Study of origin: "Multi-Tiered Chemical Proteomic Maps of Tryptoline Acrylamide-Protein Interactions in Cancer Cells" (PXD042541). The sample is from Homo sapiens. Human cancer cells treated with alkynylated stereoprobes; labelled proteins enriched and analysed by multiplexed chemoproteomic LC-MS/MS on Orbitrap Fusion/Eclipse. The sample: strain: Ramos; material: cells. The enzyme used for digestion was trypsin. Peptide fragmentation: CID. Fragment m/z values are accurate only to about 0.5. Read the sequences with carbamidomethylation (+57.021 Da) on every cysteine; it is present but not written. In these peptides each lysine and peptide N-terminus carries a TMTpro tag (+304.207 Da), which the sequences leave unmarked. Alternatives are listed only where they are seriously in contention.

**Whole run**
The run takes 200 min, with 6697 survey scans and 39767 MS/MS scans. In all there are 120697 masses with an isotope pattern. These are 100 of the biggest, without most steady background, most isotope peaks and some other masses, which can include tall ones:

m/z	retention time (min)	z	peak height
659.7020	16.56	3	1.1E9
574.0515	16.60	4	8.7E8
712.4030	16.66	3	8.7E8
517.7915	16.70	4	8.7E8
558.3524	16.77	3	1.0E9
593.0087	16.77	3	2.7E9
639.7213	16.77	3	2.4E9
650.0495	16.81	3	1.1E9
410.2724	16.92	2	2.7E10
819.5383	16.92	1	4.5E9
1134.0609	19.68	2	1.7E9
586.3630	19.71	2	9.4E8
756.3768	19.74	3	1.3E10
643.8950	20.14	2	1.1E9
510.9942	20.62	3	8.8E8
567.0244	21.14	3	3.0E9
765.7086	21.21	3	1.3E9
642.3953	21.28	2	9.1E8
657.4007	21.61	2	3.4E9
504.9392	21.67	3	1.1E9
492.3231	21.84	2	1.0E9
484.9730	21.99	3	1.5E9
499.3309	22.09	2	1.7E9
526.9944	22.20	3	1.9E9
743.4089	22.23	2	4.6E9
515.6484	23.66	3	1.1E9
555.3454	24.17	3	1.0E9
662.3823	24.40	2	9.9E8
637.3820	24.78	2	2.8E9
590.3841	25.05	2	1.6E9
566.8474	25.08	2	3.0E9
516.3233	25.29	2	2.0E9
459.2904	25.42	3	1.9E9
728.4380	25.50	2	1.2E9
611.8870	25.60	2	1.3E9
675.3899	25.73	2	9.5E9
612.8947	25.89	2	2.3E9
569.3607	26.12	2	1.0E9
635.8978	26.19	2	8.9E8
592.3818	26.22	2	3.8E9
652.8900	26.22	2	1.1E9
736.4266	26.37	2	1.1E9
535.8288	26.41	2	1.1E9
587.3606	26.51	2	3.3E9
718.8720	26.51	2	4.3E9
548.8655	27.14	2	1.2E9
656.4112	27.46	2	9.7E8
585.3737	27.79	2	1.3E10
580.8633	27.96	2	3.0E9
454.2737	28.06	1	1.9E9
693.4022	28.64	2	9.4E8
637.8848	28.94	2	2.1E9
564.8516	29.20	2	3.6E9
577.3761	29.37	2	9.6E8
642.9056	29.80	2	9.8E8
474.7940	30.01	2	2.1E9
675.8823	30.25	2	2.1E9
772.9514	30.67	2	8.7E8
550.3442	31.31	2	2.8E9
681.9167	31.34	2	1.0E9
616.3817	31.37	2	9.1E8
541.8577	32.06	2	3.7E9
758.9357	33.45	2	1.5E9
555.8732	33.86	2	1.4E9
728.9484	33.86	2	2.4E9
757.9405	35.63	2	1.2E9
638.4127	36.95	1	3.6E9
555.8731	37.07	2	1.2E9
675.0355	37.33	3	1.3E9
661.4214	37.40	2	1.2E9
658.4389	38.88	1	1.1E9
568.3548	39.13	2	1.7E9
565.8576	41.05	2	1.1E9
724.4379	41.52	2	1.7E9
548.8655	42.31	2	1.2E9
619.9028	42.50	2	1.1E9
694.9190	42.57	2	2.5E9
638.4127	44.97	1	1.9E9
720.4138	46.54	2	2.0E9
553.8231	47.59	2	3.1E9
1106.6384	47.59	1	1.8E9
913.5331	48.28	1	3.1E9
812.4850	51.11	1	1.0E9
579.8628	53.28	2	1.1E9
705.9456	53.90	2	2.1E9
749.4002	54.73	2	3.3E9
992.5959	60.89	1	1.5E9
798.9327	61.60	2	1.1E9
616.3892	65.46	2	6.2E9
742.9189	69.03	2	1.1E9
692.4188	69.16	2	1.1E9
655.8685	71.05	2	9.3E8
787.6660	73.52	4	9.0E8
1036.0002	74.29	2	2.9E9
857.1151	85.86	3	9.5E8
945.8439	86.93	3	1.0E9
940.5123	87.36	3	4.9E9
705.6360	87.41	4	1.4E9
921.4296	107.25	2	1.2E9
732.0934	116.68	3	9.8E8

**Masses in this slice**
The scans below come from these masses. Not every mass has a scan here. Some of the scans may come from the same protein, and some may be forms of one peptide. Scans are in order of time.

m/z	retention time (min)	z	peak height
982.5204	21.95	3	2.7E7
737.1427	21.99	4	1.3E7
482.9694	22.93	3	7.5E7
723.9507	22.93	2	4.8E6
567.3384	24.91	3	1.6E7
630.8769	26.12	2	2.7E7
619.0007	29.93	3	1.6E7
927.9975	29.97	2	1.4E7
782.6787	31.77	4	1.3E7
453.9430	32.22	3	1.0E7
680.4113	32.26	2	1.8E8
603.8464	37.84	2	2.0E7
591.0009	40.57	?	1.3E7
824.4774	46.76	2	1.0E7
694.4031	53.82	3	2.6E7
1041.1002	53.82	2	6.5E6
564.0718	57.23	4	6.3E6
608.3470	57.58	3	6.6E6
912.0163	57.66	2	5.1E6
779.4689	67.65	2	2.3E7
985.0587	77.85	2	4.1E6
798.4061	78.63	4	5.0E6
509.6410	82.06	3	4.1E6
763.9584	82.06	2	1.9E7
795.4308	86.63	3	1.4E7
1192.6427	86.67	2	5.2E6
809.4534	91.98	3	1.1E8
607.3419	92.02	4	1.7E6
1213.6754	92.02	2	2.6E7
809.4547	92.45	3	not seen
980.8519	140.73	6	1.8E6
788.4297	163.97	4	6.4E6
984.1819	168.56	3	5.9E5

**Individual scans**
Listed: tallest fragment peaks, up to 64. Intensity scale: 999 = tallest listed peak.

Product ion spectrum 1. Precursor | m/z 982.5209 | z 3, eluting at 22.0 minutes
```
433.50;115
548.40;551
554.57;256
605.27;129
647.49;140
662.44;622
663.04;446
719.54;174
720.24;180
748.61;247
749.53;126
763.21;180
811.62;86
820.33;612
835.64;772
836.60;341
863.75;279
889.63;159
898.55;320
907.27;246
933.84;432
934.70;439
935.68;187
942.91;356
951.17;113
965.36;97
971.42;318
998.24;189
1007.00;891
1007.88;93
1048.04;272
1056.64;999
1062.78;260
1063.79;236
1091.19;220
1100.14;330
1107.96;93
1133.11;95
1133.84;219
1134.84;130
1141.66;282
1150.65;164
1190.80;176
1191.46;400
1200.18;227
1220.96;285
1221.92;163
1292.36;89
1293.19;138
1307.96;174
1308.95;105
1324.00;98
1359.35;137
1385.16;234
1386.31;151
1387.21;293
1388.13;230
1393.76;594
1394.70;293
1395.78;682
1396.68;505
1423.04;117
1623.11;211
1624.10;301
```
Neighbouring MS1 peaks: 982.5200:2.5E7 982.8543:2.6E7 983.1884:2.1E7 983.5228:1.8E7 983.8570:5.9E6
Peak assignments:
m/z 433.50: b3 2+
m/z 548.40: y5
m/z 554.57: b5 2+
m/z 605.27: b6 2+
m/z 647.49: y6
m/z 662.44: b7 2+
m/z 719.54: b8 2+
m/z 748.61: y7
m/z 749.53: y7 isotope
m/z 763.21: b9 2+
m/z 820.33: b10 2+
m/z 835.64: y8
m/z 836.60: y8 isotope
m/z 863.75: b11 2+
m/z 907.27: b12 2+
m/z 933.84: b13-H2O 2+
m/z 934.70: y9
m/z 935.68: y9 isotope
m/z 942.91: b13 2+
m/z 1007.00: b14 2+
m/z 1062.78: y10
m/z 1107.96: b5
m/z 1133.84: y11
m/z 1134.84: y11 isotope
m/z 1190.80: b18-H2O 2+ or b6-H2O
m/z 1220.96: y12
m/z 1221.92: y12 isotope
m/z 1292.36: b20 2+
m/z 1307.96: y13
m/z 1308.95: y13 isotope
m/z 1324.00: b7
m/z 1623.11: y16
Candidate peptides: {"KGALETDNSNSSAQVSTVGQTSR": 0.99}
Source protein: Trinucleotide repeat-containing gene 6B protein (TNRC6B, Q9UPQ9)

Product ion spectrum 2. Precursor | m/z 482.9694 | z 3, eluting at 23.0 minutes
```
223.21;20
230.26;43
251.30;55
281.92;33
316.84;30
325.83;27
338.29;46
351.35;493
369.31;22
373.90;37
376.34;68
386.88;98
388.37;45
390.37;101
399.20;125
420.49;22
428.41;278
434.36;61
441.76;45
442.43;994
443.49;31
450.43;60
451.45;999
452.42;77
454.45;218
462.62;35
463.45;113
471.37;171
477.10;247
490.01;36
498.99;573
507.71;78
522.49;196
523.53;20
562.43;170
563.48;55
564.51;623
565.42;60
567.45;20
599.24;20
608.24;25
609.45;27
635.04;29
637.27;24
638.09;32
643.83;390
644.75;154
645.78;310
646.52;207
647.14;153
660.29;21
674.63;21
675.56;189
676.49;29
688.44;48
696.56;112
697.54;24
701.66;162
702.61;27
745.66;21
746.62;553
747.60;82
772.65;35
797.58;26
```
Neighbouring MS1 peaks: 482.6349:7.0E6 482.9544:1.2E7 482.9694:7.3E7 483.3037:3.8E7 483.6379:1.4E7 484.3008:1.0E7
Peak assignments:
m/z 351.35: y3 2+
m/z 386.88: y4 2+
m/z 434.36: b1
m/z 442.43: b5 2+
m/z 451.45: y1
m/z 452.42: y1 isotope
m/z 477.10: precursor-H2O 3+
m/z 498.99: b6 2+
m/z 562.43: b2
m/z 563.48: b2 isotope
m/z 564.51: y2
m/z 565.42: y2 isotope
m/z 675.56: b3
m/z 676.49: b3 isotope
m/z 701.66: y3
m/z 702.61: y3 isotope
m/z 746.62: b4
m/z 747.60: b4 isotope
m/z 772.65: y4
Candidate peptides: {"EQIAHLK": 0.99}
Source protein: Zinc fingers and homeoboxes protein 2 (ZHX2, Q9Y6X8)

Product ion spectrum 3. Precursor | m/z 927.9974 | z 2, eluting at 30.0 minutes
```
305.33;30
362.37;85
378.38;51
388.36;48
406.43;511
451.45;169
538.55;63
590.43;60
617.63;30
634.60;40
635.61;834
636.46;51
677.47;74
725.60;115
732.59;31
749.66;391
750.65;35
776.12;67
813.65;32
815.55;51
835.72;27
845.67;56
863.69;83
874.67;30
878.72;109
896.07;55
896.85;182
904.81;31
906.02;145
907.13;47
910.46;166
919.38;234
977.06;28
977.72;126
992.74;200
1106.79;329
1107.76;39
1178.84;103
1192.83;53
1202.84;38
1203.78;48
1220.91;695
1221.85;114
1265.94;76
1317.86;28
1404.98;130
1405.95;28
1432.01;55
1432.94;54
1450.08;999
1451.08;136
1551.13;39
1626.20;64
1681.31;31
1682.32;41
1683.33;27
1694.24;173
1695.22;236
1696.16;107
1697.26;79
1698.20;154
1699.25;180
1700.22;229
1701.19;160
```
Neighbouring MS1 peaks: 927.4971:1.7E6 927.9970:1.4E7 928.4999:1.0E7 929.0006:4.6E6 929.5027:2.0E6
Peak assignments:
m/z 378.38: a1
m/z 406.43: b1
m/z 451.45: y1
m/z 538.55: y2
m/z 617.63: y3-H2O
m/z 635.61: y3
m/z 636.46: y3 isotope
m/z 725.60: y10 2+
m/z 732.59: y4-NH3
m/z 749.66: y4
m/z 750.65: y4 isotope
m/z 835.72: a5
m/z 845.67: b5-H2O
m/z 863.69: b5
m/z 878.72: y5
m/z 919.38: precursor-H2O 2+
m/z 977.72: b6
m/z 992.74: y6
m/z 1106.79: b7
m/z 1107.76: b7 isotope
m/z 1178.84: y7
m/z 1192.83: a8
m/z 1202.84: b8-H2O
m/z 1203.78: b8-NH3
m/z 1220.91: b8
m/z 1221.85: b8 isotope
m/z 1265.94: y8
m/z 1317.86: b9
m/z 1404.98: b10
m/z 1405.95: b10 isotope
m/z 1432.01: y10-H2O
m/z 1450.08: y10
m/z 1451.08: y10 isotope
Candidate peptides: {"TPSSWNENPSK": 0.99}
Source protein: Trinucleotide repeat-containing gene 6B protein (TNRC6B, Q9UPQ9)

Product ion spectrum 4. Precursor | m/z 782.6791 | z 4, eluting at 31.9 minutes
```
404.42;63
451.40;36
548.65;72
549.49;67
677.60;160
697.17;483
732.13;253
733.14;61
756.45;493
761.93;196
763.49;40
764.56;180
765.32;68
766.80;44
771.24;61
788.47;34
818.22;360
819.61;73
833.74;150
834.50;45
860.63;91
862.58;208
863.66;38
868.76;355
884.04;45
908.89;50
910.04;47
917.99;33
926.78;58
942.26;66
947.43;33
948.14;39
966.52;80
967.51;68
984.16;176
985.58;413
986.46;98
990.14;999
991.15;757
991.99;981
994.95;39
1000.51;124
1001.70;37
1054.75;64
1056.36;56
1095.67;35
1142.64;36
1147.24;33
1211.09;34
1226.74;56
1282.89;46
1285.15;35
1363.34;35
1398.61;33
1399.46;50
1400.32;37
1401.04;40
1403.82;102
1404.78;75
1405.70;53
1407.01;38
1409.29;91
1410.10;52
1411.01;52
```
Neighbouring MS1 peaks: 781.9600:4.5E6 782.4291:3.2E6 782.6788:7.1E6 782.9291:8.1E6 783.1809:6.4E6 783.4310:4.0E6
Peak assignments:
m/z 404.42: b1
m/z 548.65: b3
m/z 677.60: b4
m/z 697.17: b8 2+
m/z 732.13: y11 2+
m/z 756.45: b13 3+ or b5-H2O
m/z 761.93: y15 3+
m/z 818.22: y17 3+
m/z 833.74: b10 2+
m/z 862.58: y8
m/z 863.66: y8 isotope
m/z 868.76: y13 2+
m/z 985.58: b20 3+
Candidate peptides: {"VGSEPAKDCLPAKPSEATSDR": 0.95}
Source protein: Zinc fingers and homeoboxes protein 2 (ZHX2, Q9Y6X8)

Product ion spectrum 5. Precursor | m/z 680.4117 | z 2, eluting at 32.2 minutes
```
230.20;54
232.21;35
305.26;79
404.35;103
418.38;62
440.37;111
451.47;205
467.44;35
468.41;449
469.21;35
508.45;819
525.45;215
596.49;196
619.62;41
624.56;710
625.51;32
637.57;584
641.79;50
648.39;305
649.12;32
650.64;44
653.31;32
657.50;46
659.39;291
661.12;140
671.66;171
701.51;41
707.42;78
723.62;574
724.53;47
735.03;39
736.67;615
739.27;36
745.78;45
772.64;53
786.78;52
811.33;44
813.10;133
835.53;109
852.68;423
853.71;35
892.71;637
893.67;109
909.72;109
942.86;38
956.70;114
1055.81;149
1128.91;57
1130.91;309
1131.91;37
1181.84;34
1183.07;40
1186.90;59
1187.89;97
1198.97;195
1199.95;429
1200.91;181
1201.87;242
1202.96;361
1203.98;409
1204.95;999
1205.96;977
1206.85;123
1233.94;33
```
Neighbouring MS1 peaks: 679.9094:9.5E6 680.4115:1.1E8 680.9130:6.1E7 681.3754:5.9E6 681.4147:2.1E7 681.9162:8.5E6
Peak assignments:
m/z 418.38: y5 2+
m/z 440.37: a1
m/z 451.47: y1
m/z 468.41: b1
m/z 469.21: b1 isotope
m/z 508.45: y2
m/z 525.45: b2
m/z 596.49: a3
m/z 619.62: y3-H2O
m/z 624.56: b3
m/z 625.51: b3 isotope
m/z 637.57: y3
m/z 671.66: precursor-H2O 2+
m/z 723.62: b4
m/z 724.53: b4 isotope
m/z 736.67: y4
m/z 835.53: y5
m/z 852.68: b5
m/z 853.71: b5 isotope
m/z 892.71: y6
m/z 893.67: y6 isotope
m/z 909.72: b6
Candidate peptides: {"YGVVEGK": 0.99}
Source protein: Fructose-2,6-bisphosphatase TIGAR (TIGAR, Q9NQ88)

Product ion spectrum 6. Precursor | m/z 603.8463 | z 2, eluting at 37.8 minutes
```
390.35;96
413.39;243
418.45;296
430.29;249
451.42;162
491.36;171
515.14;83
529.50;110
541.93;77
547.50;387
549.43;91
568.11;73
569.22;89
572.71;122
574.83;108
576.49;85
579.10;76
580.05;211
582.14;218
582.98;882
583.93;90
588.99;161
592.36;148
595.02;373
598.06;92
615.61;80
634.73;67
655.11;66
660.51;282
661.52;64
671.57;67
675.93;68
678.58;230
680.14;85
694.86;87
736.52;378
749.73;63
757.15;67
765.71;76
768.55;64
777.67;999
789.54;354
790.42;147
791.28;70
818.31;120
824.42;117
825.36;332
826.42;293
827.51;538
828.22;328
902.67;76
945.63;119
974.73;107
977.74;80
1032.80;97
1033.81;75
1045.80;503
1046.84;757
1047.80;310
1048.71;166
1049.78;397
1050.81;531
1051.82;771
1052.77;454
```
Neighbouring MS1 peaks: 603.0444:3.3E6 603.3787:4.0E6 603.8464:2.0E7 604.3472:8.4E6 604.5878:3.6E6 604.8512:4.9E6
Peak assignments:
m/z 390.35: a1
m/z 413.39: y4-NH3
m/z 418.45: b1
m/z 430.29: y4
m/z 529.50: b2-H2O or y5
m/z 547.50: b2
m/z 595.02: precursor-H2O 2+
m/z 660.51: y6 or b3-H2O
m/z 678.58: b3
m/z 777.67: b4
m/z 789.54: y7
m/z 790.42: y7 isotope
m/z 945.63: b6
m/z 1032.80: b7
m/z 1033.81: b7 isotope
Candidate peptides: {"LEMVPASR": 0.99}
Source protein: Tether containing UBX domain for GLUT4 (ASPSCR1, Q9BZE9)

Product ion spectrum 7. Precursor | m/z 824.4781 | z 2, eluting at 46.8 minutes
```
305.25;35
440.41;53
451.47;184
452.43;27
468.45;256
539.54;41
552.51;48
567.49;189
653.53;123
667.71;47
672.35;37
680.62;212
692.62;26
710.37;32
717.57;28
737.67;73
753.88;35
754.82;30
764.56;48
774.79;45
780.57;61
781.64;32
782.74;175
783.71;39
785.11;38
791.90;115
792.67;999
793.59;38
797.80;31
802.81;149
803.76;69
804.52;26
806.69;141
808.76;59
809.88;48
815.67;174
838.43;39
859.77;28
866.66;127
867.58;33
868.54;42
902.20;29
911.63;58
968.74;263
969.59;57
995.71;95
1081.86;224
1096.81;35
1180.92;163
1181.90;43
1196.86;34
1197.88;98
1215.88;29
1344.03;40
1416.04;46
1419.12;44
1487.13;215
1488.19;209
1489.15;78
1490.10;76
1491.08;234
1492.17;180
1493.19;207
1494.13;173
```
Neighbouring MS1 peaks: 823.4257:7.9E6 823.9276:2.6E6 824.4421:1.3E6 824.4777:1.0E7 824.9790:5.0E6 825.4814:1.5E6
Peak assignments:
m/z 440.41: a1
m/z 451.47: y1
m/z 452.43: y1 isotope
m/z 468.45: b1
m/z 539.54: a2
m/z 552.51: y2
m/z 567.49: b2
m/z 653.53: y3
m/z 680.62: b3
m/z 737.67: b4
m/z 764.56: y4-H2O
m/z 782.74: y4
m/z 783.71: y4 isotope
m/z 815.67: precursor-H2O 2+
m/z 866.66: b5
m/z 867.58: b5 isotope
m/z 911.63: y5
m/z 968.74: y6
m/z 969.59: y6 isotope
m/z 995.71: b6
m/z 1081.86: y7
m/z 1096.81: b7
m/z 1180.92: y8
m/z 1181.90: y8 isotope
m/z 1197.88: b8
Candidate peptides: {"YVLGEETTK": 0.99}
Source protein: Putative RNA polymerase II subunit B1 CTD phosphatase RPAP2 (RPAP2, Q8IXW5)

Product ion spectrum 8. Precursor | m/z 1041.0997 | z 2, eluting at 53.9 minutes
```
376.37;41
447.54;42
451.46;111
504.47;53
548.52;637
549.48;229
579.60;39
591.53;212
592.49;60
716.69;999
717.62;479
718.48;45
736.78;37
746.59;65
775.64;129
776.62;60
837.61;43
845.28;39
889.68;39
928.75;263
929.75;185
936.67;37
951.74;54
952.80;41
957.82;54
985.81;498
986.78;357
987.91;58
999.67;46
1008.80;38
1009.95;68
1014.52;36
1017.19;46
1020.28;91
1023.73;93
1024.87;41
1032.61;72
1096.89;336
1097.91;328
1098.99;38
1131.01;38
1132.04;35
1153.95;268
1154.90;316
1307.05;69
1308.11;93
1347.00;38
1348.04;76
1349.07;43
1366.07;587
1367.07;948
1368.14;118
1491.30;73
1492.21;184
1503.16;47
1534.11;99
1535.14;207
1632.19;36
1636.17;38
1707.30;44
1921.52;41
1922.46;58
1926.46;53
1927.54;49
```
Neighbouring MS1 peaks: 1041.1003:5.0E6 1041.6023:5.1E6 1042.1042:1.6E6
Peak assignments:
m/z 376.37: b1
m/z 447.54: b2
m/z 451.46: y1
m/z 504.47: b3
m/z 548.52: y2
m/z 549.48: y2 isotope
m/z 591.53: b4
m/z 592.49: b4 isotope
m/z 716.69: y4
m/z 717.62: y4 isotope
m/z 775.64: b6
m/z 776.62: b6 isotope
m/z 928.75: y6
m/z 929.75: y6 isotope
m/z 957.82: a8
m/z 985.81: b8
m/z 986.78: b8 isotope
m/z 999.67: y7
m/z 1096.89: y8
m/z 1153.95: b10
m/z 1307.05: y10
m/z 1348.04: b12-H2O
m/z 1349.07: b12-H2O isotope
m/z 1366.07: b12
m/z 1534.11: b14
Candidate peptides: {"AAGSPSPLPAPDPAPK": 0.99}
Source protein: Tether containing UBX domain for GLUT4 (ASPSCR1, Q9BZE9)

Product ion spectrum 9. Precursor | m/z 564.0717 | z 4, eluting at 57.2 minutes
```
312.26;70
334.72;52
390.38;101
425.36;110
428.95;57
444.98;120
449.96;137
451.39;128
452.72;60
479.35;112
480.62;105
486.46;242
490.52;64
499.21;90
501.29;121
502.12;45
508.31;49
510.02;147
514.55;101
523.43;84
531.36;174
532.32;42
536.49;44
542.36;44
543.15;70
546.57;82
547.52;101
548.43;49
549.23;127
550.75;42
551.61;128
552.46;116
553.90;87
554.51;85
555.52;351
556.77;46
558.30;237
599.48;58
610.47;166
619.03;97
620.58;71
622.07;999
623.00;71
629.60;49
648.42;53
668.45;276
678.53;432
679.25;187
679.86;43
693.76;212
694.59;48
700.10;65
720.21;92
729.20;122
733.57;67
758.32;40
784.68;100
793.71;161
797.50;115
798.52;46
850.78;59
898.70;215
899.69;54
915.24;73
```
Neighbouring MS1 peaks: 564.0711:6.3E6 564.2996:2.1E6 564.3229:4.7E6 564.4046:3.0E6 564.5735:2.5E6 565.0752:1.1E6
Peak assignments:
m/z 312.26: y2
m/z 390.38: a1
m/z 425.36: y3
m/z 444.98: b5 2+
m/z 546.57: a2
m/z 554.51: y4
m/z 622.07: b8 2+
m/z 668.45: y5
m/z 678.53: b9 2+
m/z 720.21: b10-H2O 2+
m/z 729.20: b10 2+
m/z 784.68: b11-H2O 2+
m/z 793.71: b11 2+
m/z 797.50: y6
m/z 798.52: y6 isotope
m/z 850.78: b12 2+
m/z 898.70: y7
m/z 899.69: y7 isotope
m/z 915.24: b13 2+
Candidate peptides: {"LRAENLQLLTENELHR": 0.99}
Source protein: Protein HEXIM1 (HEXIM1, O94992)

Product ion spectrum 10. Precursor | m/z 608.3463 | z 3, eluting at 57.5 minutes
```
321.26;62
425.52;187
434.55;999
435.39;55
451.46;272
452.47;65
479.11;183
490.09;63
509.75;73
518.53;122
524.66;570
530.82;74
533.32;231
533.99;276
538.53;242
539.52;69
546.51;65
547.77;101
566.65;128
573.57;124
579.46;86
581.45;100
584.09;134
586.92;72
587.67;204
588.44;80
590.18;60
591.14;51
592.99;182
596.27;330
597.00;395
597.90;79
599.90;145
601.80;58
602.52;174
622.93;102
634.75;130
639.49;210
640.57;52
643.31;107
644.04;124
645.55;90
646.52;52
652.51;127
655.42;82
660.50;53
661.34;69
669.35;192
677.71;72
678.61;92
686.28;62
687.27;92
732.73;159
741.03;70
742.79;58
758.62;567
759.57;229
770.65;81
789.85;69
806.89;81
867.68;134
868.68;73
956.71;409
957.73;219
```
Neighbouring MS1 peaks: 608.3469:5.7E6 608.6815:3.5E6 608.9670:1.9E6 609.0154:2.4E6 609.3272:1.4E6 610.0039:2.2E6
Peak assignments:
m/z 434.55: y5 2+
m/z 451.46: y1
m/z 452.47: y1 isotope
m/z 479.11: b6 2+
m/z 518.53: b7-H2O 2+
m/z 524.66: y7-H2O 2+
m/z 533.32: y7 2+
m/z 538.53: y2
m/z 539.52: y2 isotope
m/z 584.09: b8-H2O 2+
m/z 590.18: y8 2+
m/z 592.99: b8 2+
m/z 602.52: precursor-H2O 3+
m/z 639.49: y3
m/z 640.57: y3 isotope
m/z 645.55: b3
m/z 687.27: b10 2+ or y10-NH3 2+
m/z 758.62: b4
m/z 759.57: b4 isotope
m/z 770.65: y4
m/z 867.68: y5
m/z 868.68: y5 isotope
m/z 956.71: b6
m/z 957.73: b6 isotope
Candidate peptides: {"EPNLPTPMTSK": 0.99}
Source protein: Trinucleotide repeat-containing gene 6B protein (TNRC6B, Q9UPQ9)

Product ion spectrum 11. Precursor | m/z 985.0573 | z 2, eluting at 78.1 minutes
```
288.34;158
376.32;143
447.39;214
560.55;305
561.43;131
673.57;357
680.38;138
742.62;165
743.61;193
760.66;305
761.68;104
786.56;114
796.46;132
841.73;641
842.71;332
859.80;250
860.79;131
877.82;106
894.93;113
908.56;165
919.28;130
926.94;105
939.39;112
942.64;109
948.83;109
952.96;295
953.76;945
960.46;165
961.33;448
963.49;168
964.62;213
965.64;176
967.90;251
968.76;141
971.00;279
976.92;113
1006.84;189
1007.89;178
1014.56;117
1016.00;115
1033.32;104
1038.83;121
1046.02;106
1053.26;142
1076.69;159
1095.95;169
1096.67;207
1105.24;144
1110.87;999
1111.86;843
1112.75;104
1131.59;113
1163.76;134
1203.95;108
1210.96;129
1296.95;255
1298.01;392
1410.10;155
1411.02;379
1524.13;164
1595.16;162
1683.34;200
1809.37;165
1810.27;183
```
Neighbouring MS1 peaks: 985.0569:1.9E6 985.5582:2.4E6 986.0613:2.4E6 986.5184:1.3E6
Peak assignments:
m/z 288.34: y2
m/z 376.32: b1
m/z 447.39: b2
m/z 560.55: b3
m/z 561.43: b3 isotope
m/z 673.57: b4
m/z 742.62: b5-H2O
m/z 743.61: y6
m/z 760.66: b5
m/z 761.68: b5 isotope
m/z 841.73: b6-H2O
m/z 842.71: b6-H2O isotope
m/z 859.80: b6
m/z 860.79: b6 isotope
m/z 942.64: y8
m/z 1110.87: y10
m/z 1111.86: y10 isotope
m/z 1296.95: y12
m/z 1410.10: y13 or a12
Candidate peptides: {"AAILSVPAAQNPEDLR": 0.99}
Source protein: GATOR1 complex protein NPRL3 (NPRL3, Q12980)

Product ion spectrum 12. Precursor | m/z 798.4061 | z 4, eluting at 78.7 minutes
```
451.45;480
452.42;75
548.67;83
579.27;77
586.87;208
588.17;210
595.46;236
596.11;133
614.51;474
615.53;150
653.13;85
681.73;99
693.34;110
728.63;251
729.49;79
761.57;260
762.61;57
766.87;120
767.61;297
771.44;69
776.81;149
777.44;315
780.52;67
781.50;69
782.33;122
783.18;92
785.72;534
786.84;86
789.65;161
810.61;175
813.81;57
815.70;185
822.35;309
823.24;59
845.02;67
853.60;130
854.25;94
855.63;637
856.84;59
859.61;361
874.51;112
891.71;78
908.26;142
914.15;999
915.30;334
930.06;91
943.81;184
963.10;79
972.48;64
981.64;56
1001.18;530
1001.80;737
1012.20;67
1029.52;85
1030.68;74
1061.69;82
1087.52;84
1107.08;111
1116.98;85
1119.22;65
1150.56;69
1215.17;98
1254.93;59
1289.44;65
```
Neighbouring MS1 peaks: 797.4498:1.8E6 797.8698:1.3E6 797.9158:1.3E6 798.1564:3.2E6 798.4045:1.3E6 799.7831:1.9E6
Peak assignments:
m/z 451.45: y1
m/z 452.42: y1 isotope
m/z 595.46: y7 2+
m/z 614.51: y2
m/z 615.53: y2 isotope
m/z 653.13: y8 2+
m/z 681.73: y9 2+
m/z 728.63: y3
m/z 729.49: y3 isotope
m/z 822.35: b10 2+
m/z 853.60: y12 2+
m/z 874.51: y4-NH3
m/z 891.71: y4
m/z 943.81: b12 2+
m/z 1001.18: b13 2+
Candidate peptides: {"KMDIDDGTSAWGDPNSYNYK selected as M+1": 0.85, "KMDIDDGTSAWGDPN(deam)SYNYK": 0.10}
The 1 Da shift has two readings: isotope or deamidation.
Source protein: Trinucleotide repeat-containing gene 6B protein (TNRC6B, Q9UPQ9)

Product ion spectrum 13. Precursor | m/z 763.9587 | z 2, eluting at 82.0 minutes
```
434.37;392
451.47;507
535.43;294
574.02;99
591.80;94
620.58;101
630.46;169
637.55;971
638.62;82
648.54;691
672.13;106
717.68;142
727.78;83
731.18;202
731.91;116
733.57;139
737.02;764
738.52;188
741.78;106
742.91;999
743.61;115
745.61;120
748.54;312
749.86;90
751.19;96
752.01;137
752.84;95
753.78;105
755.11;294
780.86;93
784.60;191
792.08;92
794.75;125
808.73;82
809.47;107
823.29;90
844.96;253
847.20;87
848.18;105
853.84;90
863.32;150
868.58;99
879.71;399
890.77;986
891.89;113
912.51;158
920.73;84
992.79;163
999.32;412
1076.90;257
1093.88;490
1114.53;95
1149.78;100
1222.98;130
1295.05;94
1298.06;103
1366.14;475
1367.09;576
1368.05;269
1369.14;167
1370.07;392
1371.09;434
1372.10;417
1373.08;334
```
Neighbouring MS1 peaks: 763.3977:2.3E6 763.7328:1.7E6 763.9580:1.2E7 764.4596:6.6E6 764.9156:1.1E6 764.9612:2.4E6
Peak assignments:
m/z 434.37: b1
m/z 451.47: y1
m/z 535.43: b2
m/z 620.58: a3 or y2-NH3
m/z 630.46: b3-H2O
m/z 637.55: y2
m/z 638.62: y2 isotope
m/z 648.54: b3
m/z 743.61: b4-H2O
m/z 748.54: y3-H2O
m/z 755.11: precursor-H2O 2+
m/z 879.71: y4
m/z 890.77: b5
m/z 891.89: b5 isotope
m/z 992.79: y5
m/z 1093.88: y6
Candidate peptides: {"ETLIEWK": 0.95}
Source protein: Putative RNA polymerase II subunit B1 CTD phosphatase RPAP2 (RPAP2, Q8IXW5)

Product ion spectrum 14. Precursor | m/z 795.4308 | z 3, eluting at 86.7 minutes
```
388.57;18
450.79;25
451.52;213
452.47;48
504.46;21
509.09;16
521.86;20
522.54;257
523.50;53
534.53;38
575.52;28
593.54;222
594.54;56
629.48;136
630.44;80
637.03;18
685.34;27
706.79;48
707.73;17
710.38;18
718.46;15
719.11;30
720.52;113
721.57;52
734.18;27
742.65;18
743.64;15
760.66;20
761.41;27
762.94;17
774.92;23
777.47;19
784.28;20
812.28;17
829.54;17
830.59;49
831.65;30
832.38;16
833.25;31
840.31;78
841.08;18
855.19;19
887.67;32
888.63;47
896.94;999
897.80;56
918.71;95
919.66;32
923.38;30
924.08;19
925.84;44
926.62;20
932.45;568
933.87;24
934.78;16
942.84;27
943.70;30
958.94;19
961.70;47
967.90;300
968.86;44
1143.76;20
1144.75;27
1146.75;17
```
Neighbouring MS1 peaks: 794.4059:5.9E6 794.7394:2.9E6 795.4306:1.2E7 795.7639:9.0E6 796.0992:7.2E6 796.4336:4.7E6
Peak assignments:
m/z 451.52: y1
m/z 452.47: y1 isotope
m/z 522.54: y2
m/z 523.50: y2 isotope
m/z 534.53: b2
m/z 575.52: y3-H2O
m/z 593.54: y3
m/z 594.54: y3 isotope
m/z 706.79: y4
m/z 707.73: y4 isotope
m/z 720.52: b3
m/z 721.57: b3 isotope
m/z 734.18: y10 2+
m/z 833.25: y12 2+
m/z 896.94: b12 2+
m/z 918.71: b5
m/z 919.66: b5 isotope
m/z 932.45: b13 2+
m/z 967.90: b14 2+
m/z 1143.76: b7
Candidate peptides: {"TQWPTPQEYDQLAAK": 0.99}
Source protein: Zinc fingers and homeoboxes protein 2 (ZHX2, Q9Y6X8)

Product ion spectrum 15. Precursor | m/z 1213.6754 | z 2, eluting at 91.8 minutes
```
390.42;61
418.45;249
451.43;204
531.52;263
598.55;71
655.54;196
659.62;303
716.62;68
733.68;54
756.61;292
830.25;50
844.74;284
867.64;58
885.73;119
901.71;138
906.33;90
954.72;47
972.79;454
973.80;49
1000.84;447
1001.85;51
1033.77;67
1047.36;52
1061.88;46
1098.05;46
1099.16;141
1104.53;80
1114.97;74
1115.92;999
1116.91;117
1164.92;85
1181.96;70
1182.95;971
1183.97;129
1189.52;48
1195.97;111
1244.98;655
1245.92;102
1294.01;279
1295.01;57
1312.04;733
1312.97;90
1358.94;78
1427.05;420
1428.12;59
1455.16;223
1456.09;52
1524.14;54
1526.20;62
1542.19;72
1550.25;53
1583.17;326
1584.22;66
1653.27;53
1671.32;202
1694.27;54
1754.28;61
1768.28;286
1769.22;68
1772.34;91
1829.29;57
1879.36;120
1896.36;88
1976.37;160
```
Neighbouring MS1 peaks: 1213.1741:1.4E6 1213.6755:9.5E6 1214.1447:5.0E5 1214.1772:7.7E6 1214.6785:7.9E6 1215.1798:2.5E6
Peak assignments:
m/z 390.42: a1
m/z 418.45: b1
m/z 451.43: y1
m/z 531.52: b2
m/z 598.55: y2
m/z 655.54: y3
m/z 659.62: b3
m/z 716.62: b4
m/z 756.61: y4
m/z 844.74: b5
m/z 867.64: y5-H2O
m/z 885.73: y5
m/z 901.71: b6
m/z 954.72: y6-H2O
m/z 972.79: y6
m/z 973.80: y6 isotope
m/z 1000.84: b7
m/z 1001.85: b7 isotope
m/z 1098.05: b8-H2O
m/z 1115.92: b8
m/z 1116.91: b8 isotope
m/z 1164.92: y8-H2O
m/z 1182.95: y8
m/z 1183.97: y8 isotope
m/z 1244.98: b9
m/z 1245.92: b9 isotope
m/z 1294.01: y9-H2O
m/z 1312.04: y9
m/z 1312.97: y9 isotope
m/z 1427.05: y10
m/z 1428.12: y10 isotope
m/z 1455.16: b11
m/z 1456.09: b11 isotope
m/z 1524.14: b12-H2O
m/z 1526.20: y11
m/z 1542.19: b12
m/z 1583.17: y12
m/z 1584.22: y12 isotope
m/z 1653.27: b13-H2O
m/z 1671.32: b13
m/z 1694.27: y13-NH3
m/z 1754.28: b14-H2O
m/z 1768.28: y14
m/z 1769.22: y14 isotope
m/z 1772.34: b14
m/z 1829.29: b15
m/z 1896.36: y15
m/z 1976.37: b16
Candidate peptides: {"IIQGQGVDEPLSETGFK": 0.99}
Source protein: Fructose-2,6-bisphosphatase TIGAR (TIGAR, Q9NQ88)

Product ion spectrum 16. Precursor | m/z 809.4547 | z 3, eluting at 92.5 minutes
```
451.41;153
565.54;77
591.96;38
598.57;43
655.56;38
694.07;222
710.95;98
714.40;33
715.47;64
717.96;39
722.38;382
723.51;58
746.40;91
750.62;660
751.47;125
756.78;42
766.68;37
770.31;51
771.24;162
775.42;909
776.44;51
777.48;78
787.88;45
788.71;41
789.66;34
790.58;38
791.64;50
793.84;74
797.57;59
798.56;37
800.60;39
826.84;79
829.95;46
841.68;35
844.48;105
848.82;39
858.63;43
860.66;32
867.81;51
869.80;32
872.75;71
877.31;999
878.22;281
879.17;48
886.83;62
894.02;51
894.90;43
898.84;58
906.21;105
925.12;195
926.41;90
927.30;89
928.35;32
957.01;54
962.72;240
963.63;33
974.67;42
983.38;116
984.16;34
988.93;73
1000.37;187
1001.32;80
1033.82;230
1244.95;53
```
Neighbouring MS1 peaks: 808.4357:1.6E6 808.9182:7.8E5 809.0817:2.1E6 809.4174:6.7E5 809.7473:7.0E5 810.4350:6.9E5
The same neutral mass as scan 15, at another charge. Recurring here: scan 15's b5, b7 and y1.
Peak assignments:
m/z 451.41: y1
m/z 591.96: y8 2+
m/z 771.24: b12 2+
m/z 844.48: b5
m/z 877.31: b14-H2O 2+
m/z 906.21: b15-H2O 2+
m/z 1000.37: b7
m/z 1001.32: b7 isotope
Candidate peptides: {"IIQGQGVDEPLSETGFK": 0.90}
Source protein: Fructose-2,6-bisphosphatase TIGAR (TIGAR, Q9NQ88)

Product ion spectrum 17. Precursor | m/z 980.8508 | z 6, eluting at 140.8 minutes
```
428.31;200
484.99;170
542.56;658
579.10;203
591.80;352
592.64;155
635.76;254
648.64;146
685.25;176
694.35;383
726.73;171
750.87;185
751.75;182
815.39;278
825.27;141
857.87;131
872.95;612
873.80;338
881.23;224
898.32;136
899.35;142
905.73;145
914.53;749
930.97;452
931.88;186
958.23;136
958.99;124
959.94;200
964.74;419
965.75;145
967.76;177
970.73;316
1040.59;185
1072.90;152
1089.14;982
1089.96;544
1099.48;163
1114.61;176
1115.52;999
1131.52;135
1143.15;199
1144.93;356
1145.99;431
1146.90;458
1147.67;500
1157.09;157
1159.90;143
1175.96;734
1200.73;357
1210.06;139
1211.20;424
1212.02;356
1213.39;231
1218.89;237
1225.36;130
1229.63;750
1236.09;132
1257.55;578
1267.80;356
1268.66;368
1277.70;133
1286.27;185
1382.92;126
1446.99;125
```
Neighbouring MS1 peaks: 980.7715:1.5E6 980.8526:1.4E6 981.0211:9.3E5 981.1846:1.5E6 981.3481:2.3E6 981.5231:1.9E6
Peak assignments: nothing assigned
Candidate peptides: unidentified

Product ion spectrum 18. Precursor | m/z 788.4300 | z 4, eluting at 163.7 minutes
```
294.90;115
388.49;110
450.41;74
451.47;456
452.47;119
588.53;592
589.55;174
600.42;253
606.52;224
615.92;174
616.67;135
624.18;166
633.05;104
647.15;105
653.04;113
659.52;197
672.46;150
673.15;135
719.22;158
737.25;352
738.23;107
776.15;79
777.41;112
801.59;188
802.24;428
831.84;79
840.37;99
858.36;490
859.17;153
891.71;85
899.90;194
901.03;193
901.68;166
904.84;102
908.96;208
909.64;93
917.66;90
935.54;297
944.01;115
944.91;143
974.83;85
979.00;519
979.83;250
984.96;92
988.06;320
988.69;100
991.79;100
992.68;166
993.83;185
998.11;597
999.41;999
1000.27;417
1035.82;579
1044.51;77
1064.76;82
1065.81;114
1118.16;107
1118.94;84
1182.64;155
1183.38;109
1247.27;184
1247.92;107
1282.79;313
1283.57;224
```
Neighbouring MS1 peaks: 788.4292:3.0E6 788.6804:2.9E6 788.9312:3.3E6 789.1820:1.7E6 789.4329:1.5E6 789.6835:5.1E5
Peak assignments:
m/z 294.90: y2 2+
m/z 451.47: y1
m/z 452.47: y1 isotope
m/z 588.53: y2
m/z 589.55: y2 isotope
m/z 615.92: b8 2+
m/z 633.05: y8 2+
m/z 659.52: y3
m/z 672.46: b9 2+
m/z 719.22: y10 2+
m/z 737.25: b10 2+
m/z 801.59: b11 2+
m/z 840.37: y12 2+
m/z 858.36: b12 2+
m/z 904.84: y13 2+
m/z 908.96: b13 2+
m/z 917.66: y5
m/z 944.01: b14 2+
m/z 1044.51: b16 2+
m/z 1064.76: y6
Candidate peptides: {"VRDQLGQELEELTASLFEEAHK": 0.99}
Source protein: Rab-3A-interacting protein (RAB3IP, Q96QF0)

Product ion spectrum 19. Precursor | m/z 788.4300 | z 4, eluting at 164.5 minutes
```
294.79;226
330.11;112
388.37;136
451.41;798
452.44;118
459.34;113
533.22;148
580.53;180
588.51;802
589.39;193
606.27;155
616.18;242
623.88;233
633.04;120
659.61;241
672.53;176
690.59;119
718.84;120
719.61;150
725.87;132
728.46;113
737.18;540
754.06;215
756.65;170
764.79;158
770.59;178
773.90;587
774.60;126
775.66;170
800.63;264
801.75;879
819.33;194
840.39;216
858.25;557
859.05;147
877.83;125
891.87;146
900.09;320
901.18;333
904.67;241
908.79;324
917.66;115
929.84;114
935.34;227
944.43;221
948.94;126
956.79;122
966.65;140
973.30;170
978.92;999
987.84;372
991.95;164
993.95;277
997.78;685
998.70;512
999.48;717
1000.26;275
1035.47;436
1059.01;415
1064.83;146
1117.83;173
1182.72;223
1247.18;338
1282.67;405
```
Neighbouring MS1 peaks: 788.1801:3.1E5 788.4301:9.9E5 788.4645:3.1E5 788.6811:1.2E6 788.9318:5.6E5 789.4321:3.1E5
Same precursor as scan 18. The peaks in common include scan 18's y2, y2 2+, y3, y5, y6, y8 2+, y12 2+ and y13 2+.
Peak assignments:
m/z 294.79: y2 2+
m/z 451.41: y1
m/z 452.44: y1 isotope
m/z 588.51: y2
m/z 589.39: y2 isotope
m/z 616.18: b8 2+
m/z 633.04: y8 2+
m/z 659.61: y3
m/z 672.53: b9 2+
m/z 737.18: b10 2+
m/z 770.59: y4-H2O
m/z 775.66: y11 2+ or a4
m/z 801.75: b11 2+
m/z 840.39: y12 2+
m/z 858.25: b12 2+
m/z 901.18: b21 3+
m/z 904.67: y13 2+
m/z 908.79: b13 2+
m/z 917.66: y5
m/z 935.34: b14-H2O 2+
m/z 944.43: b14 2+
m/z 987.84: b15 2+
m/z 1064.83: y6
m/z 1117.83: b17 2+
Candidate peptides: {"VRDQLGQELEELTASLFEEAHK": 0.99}
Source protein: Rab-3A-interacting protein (RAB3IP, Q96QF0)

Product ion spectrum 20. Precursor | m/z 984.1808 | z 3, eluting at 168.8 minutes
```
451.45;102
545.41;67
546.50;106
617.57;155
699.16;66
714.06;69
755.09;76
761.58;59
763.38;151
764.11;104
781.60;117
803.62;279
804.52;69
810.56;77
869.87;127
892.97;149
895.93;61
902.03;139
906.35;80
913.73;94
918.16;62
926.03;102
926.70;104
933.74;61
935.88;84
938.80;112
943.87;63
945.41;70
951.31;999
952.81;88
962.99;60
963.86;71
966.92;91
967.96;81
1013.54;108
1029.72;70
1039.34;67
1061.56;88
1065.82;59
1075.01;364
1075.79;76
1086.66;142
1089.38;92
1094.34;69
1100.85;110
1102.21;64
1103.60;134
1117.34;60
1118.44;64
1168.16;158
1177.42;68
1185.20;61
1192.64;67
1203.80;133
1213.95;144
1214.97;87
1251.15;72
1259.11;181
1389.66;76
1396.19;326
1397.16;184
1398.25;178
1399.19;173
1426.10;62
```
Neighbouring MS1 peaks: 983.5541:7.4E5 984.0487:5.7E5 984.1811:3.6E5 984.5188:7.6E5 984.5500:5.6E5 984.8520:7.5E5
Peak assignments:
m/z 545.41: y4
m/z 546.50: b2
m/z 617.57: b3
m/z 699.16: y11 2+
m/z 763.38: y12 2+
m/z 803.62: b4
m/z 804.52: b4 isotope
m/z 869.87: y14 2+
m/z 926.03: y15 2+
m/z 1065.82: y18-H2O 2+
m/z 1075.01: y18 2+
m/z 1100.85: b7
m/z 1213.95: b8
m/z 1214.97: b8 isotope
m/z 1426.10: b10
Candidate peptides: {"LQAWPAELPDEFFELTVDDVRR": 0.90}
Source protein: Tether containing UBX domain for GLUT4 (ASPSCR1, Q9BZE9)

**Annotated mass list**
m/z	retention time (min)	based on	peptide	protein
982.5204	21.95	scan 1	KGALETDNSNSSAQVSTVGQTSR	TNRC6B
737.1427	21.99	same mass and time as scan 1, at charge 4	KGALETDNSNSSAQVSTVGQTSR	TNRC6B
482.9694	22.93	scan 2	EQIAHLK	ZHX2
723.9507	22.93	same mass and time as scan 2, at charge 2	EQIAHLK	ZHX2
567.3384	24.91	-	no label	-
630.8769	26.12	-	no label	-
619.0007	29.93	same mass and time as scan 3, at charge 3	TPSSWNENPSK	TNRC6B
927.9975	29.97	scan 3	TPSSWNENPSK	TNRC6B
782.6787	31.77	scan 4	VGSEPAKDCLPAKPSEATSDR	ZHX2
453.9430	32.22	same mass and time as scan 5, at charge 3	YGVVEGK	TIGAR
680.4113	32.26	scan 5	YGVVEGK	TIGAR
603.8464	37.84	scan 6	LEMVPASR	ASPSCR1
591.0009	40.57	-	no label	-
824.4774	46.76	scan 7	YVLGEETTK	RPAP2
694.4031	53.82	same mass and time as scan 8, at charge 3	AAGSPSPLPAPDPAPK	ASPSCR1
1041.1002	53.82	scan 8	AAGSPSPLPAPDPAPK	ASPSCR1
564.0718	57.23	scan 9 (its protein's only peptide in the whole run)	LRAENLQLLTENELHR	HEXIM1 (rests on one peptide)
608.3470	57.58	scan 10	EPNLPTPMTSK	TNRC6B
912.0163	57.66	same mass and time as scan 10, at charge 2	EPNLPTPMTSK	TNRC6B
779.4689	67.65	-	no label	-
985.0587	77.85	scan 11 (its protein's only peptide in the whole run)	AAILSVPAAQNPEDLR	NPRL3 (rests on one peptide)
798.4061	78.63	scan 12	KMDIDDGTSAWGDPNSYNYK selected as M+1	TNRC6B
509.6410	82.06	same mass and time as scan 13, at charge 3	ETLIEWK	RPAP2
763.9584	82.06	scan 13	ETLIEWK	RPAP2
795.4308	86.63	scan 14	TQWPTPQEYDQLAAK	ZHX2
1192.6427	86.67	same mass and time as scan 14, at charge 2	TQWPTPQEYDQLAAK	ZHX2
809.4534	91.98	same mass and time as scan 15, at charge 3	IIQGQGVDEPLSETGFK	TIGAR
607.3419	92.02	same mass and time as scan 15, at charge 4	IIQGQGVDEPLSETGFK	TIGAR
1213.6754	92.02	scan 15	IIQGQGVDEPLSETGFK	TIGAR
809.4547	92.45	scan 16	IIQGQGVDEPLSETGFK	TIGAR
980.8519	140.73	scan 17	no label	-
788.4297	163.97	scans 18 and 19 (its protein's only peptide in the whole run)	VRDQLGQELEELTASLFEEAHK	RAB3IP (rests on one peptide)
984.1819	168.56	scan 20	LQAWPAELPDEFFELTVDDVRR	ASPSCR1

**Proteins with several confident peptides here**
- Scans 1, 3, 10 and 12: 4 peptides of Trinucleotide repeat-containing gene 6B protein (TNRC6B, Q9UPQ9). These scans cover residues 322-344, 718-728, 886-905 and 922-932 of its 1833 residues.
- Scans 2, 4 and 14: 3 peptides of Zinc fingers and homeoboxes protein 2 (ZHX2, Q9Y6X8). These scans cover residues 449-455, 650-664 and 751-771 of its 837 residues.
- Scans 5, 15 and 16: 2 peptides of Fructose-2,6-bisphosphatase TIGAR (TIGAR, Q9NQ88). These scans cover residues 21-37 and 92-98 of its 270 residues.
- Scans 6, 8 and 20: 3 peptides of Tether containing UBX domain for GLUT4 (ASPSCR1, Q9BZE9). These scans cover residues 76-83, 333-354 and 497-512 of its 553 residues.
- Scans 7 and 13: 2 peptides of Putative RNA polymerase II subunit B1 CTD phosphatase RPAP2 (RPAP2, Q8IXW5). These scans cover residues 372-378 and 471-479 of its 612 residues.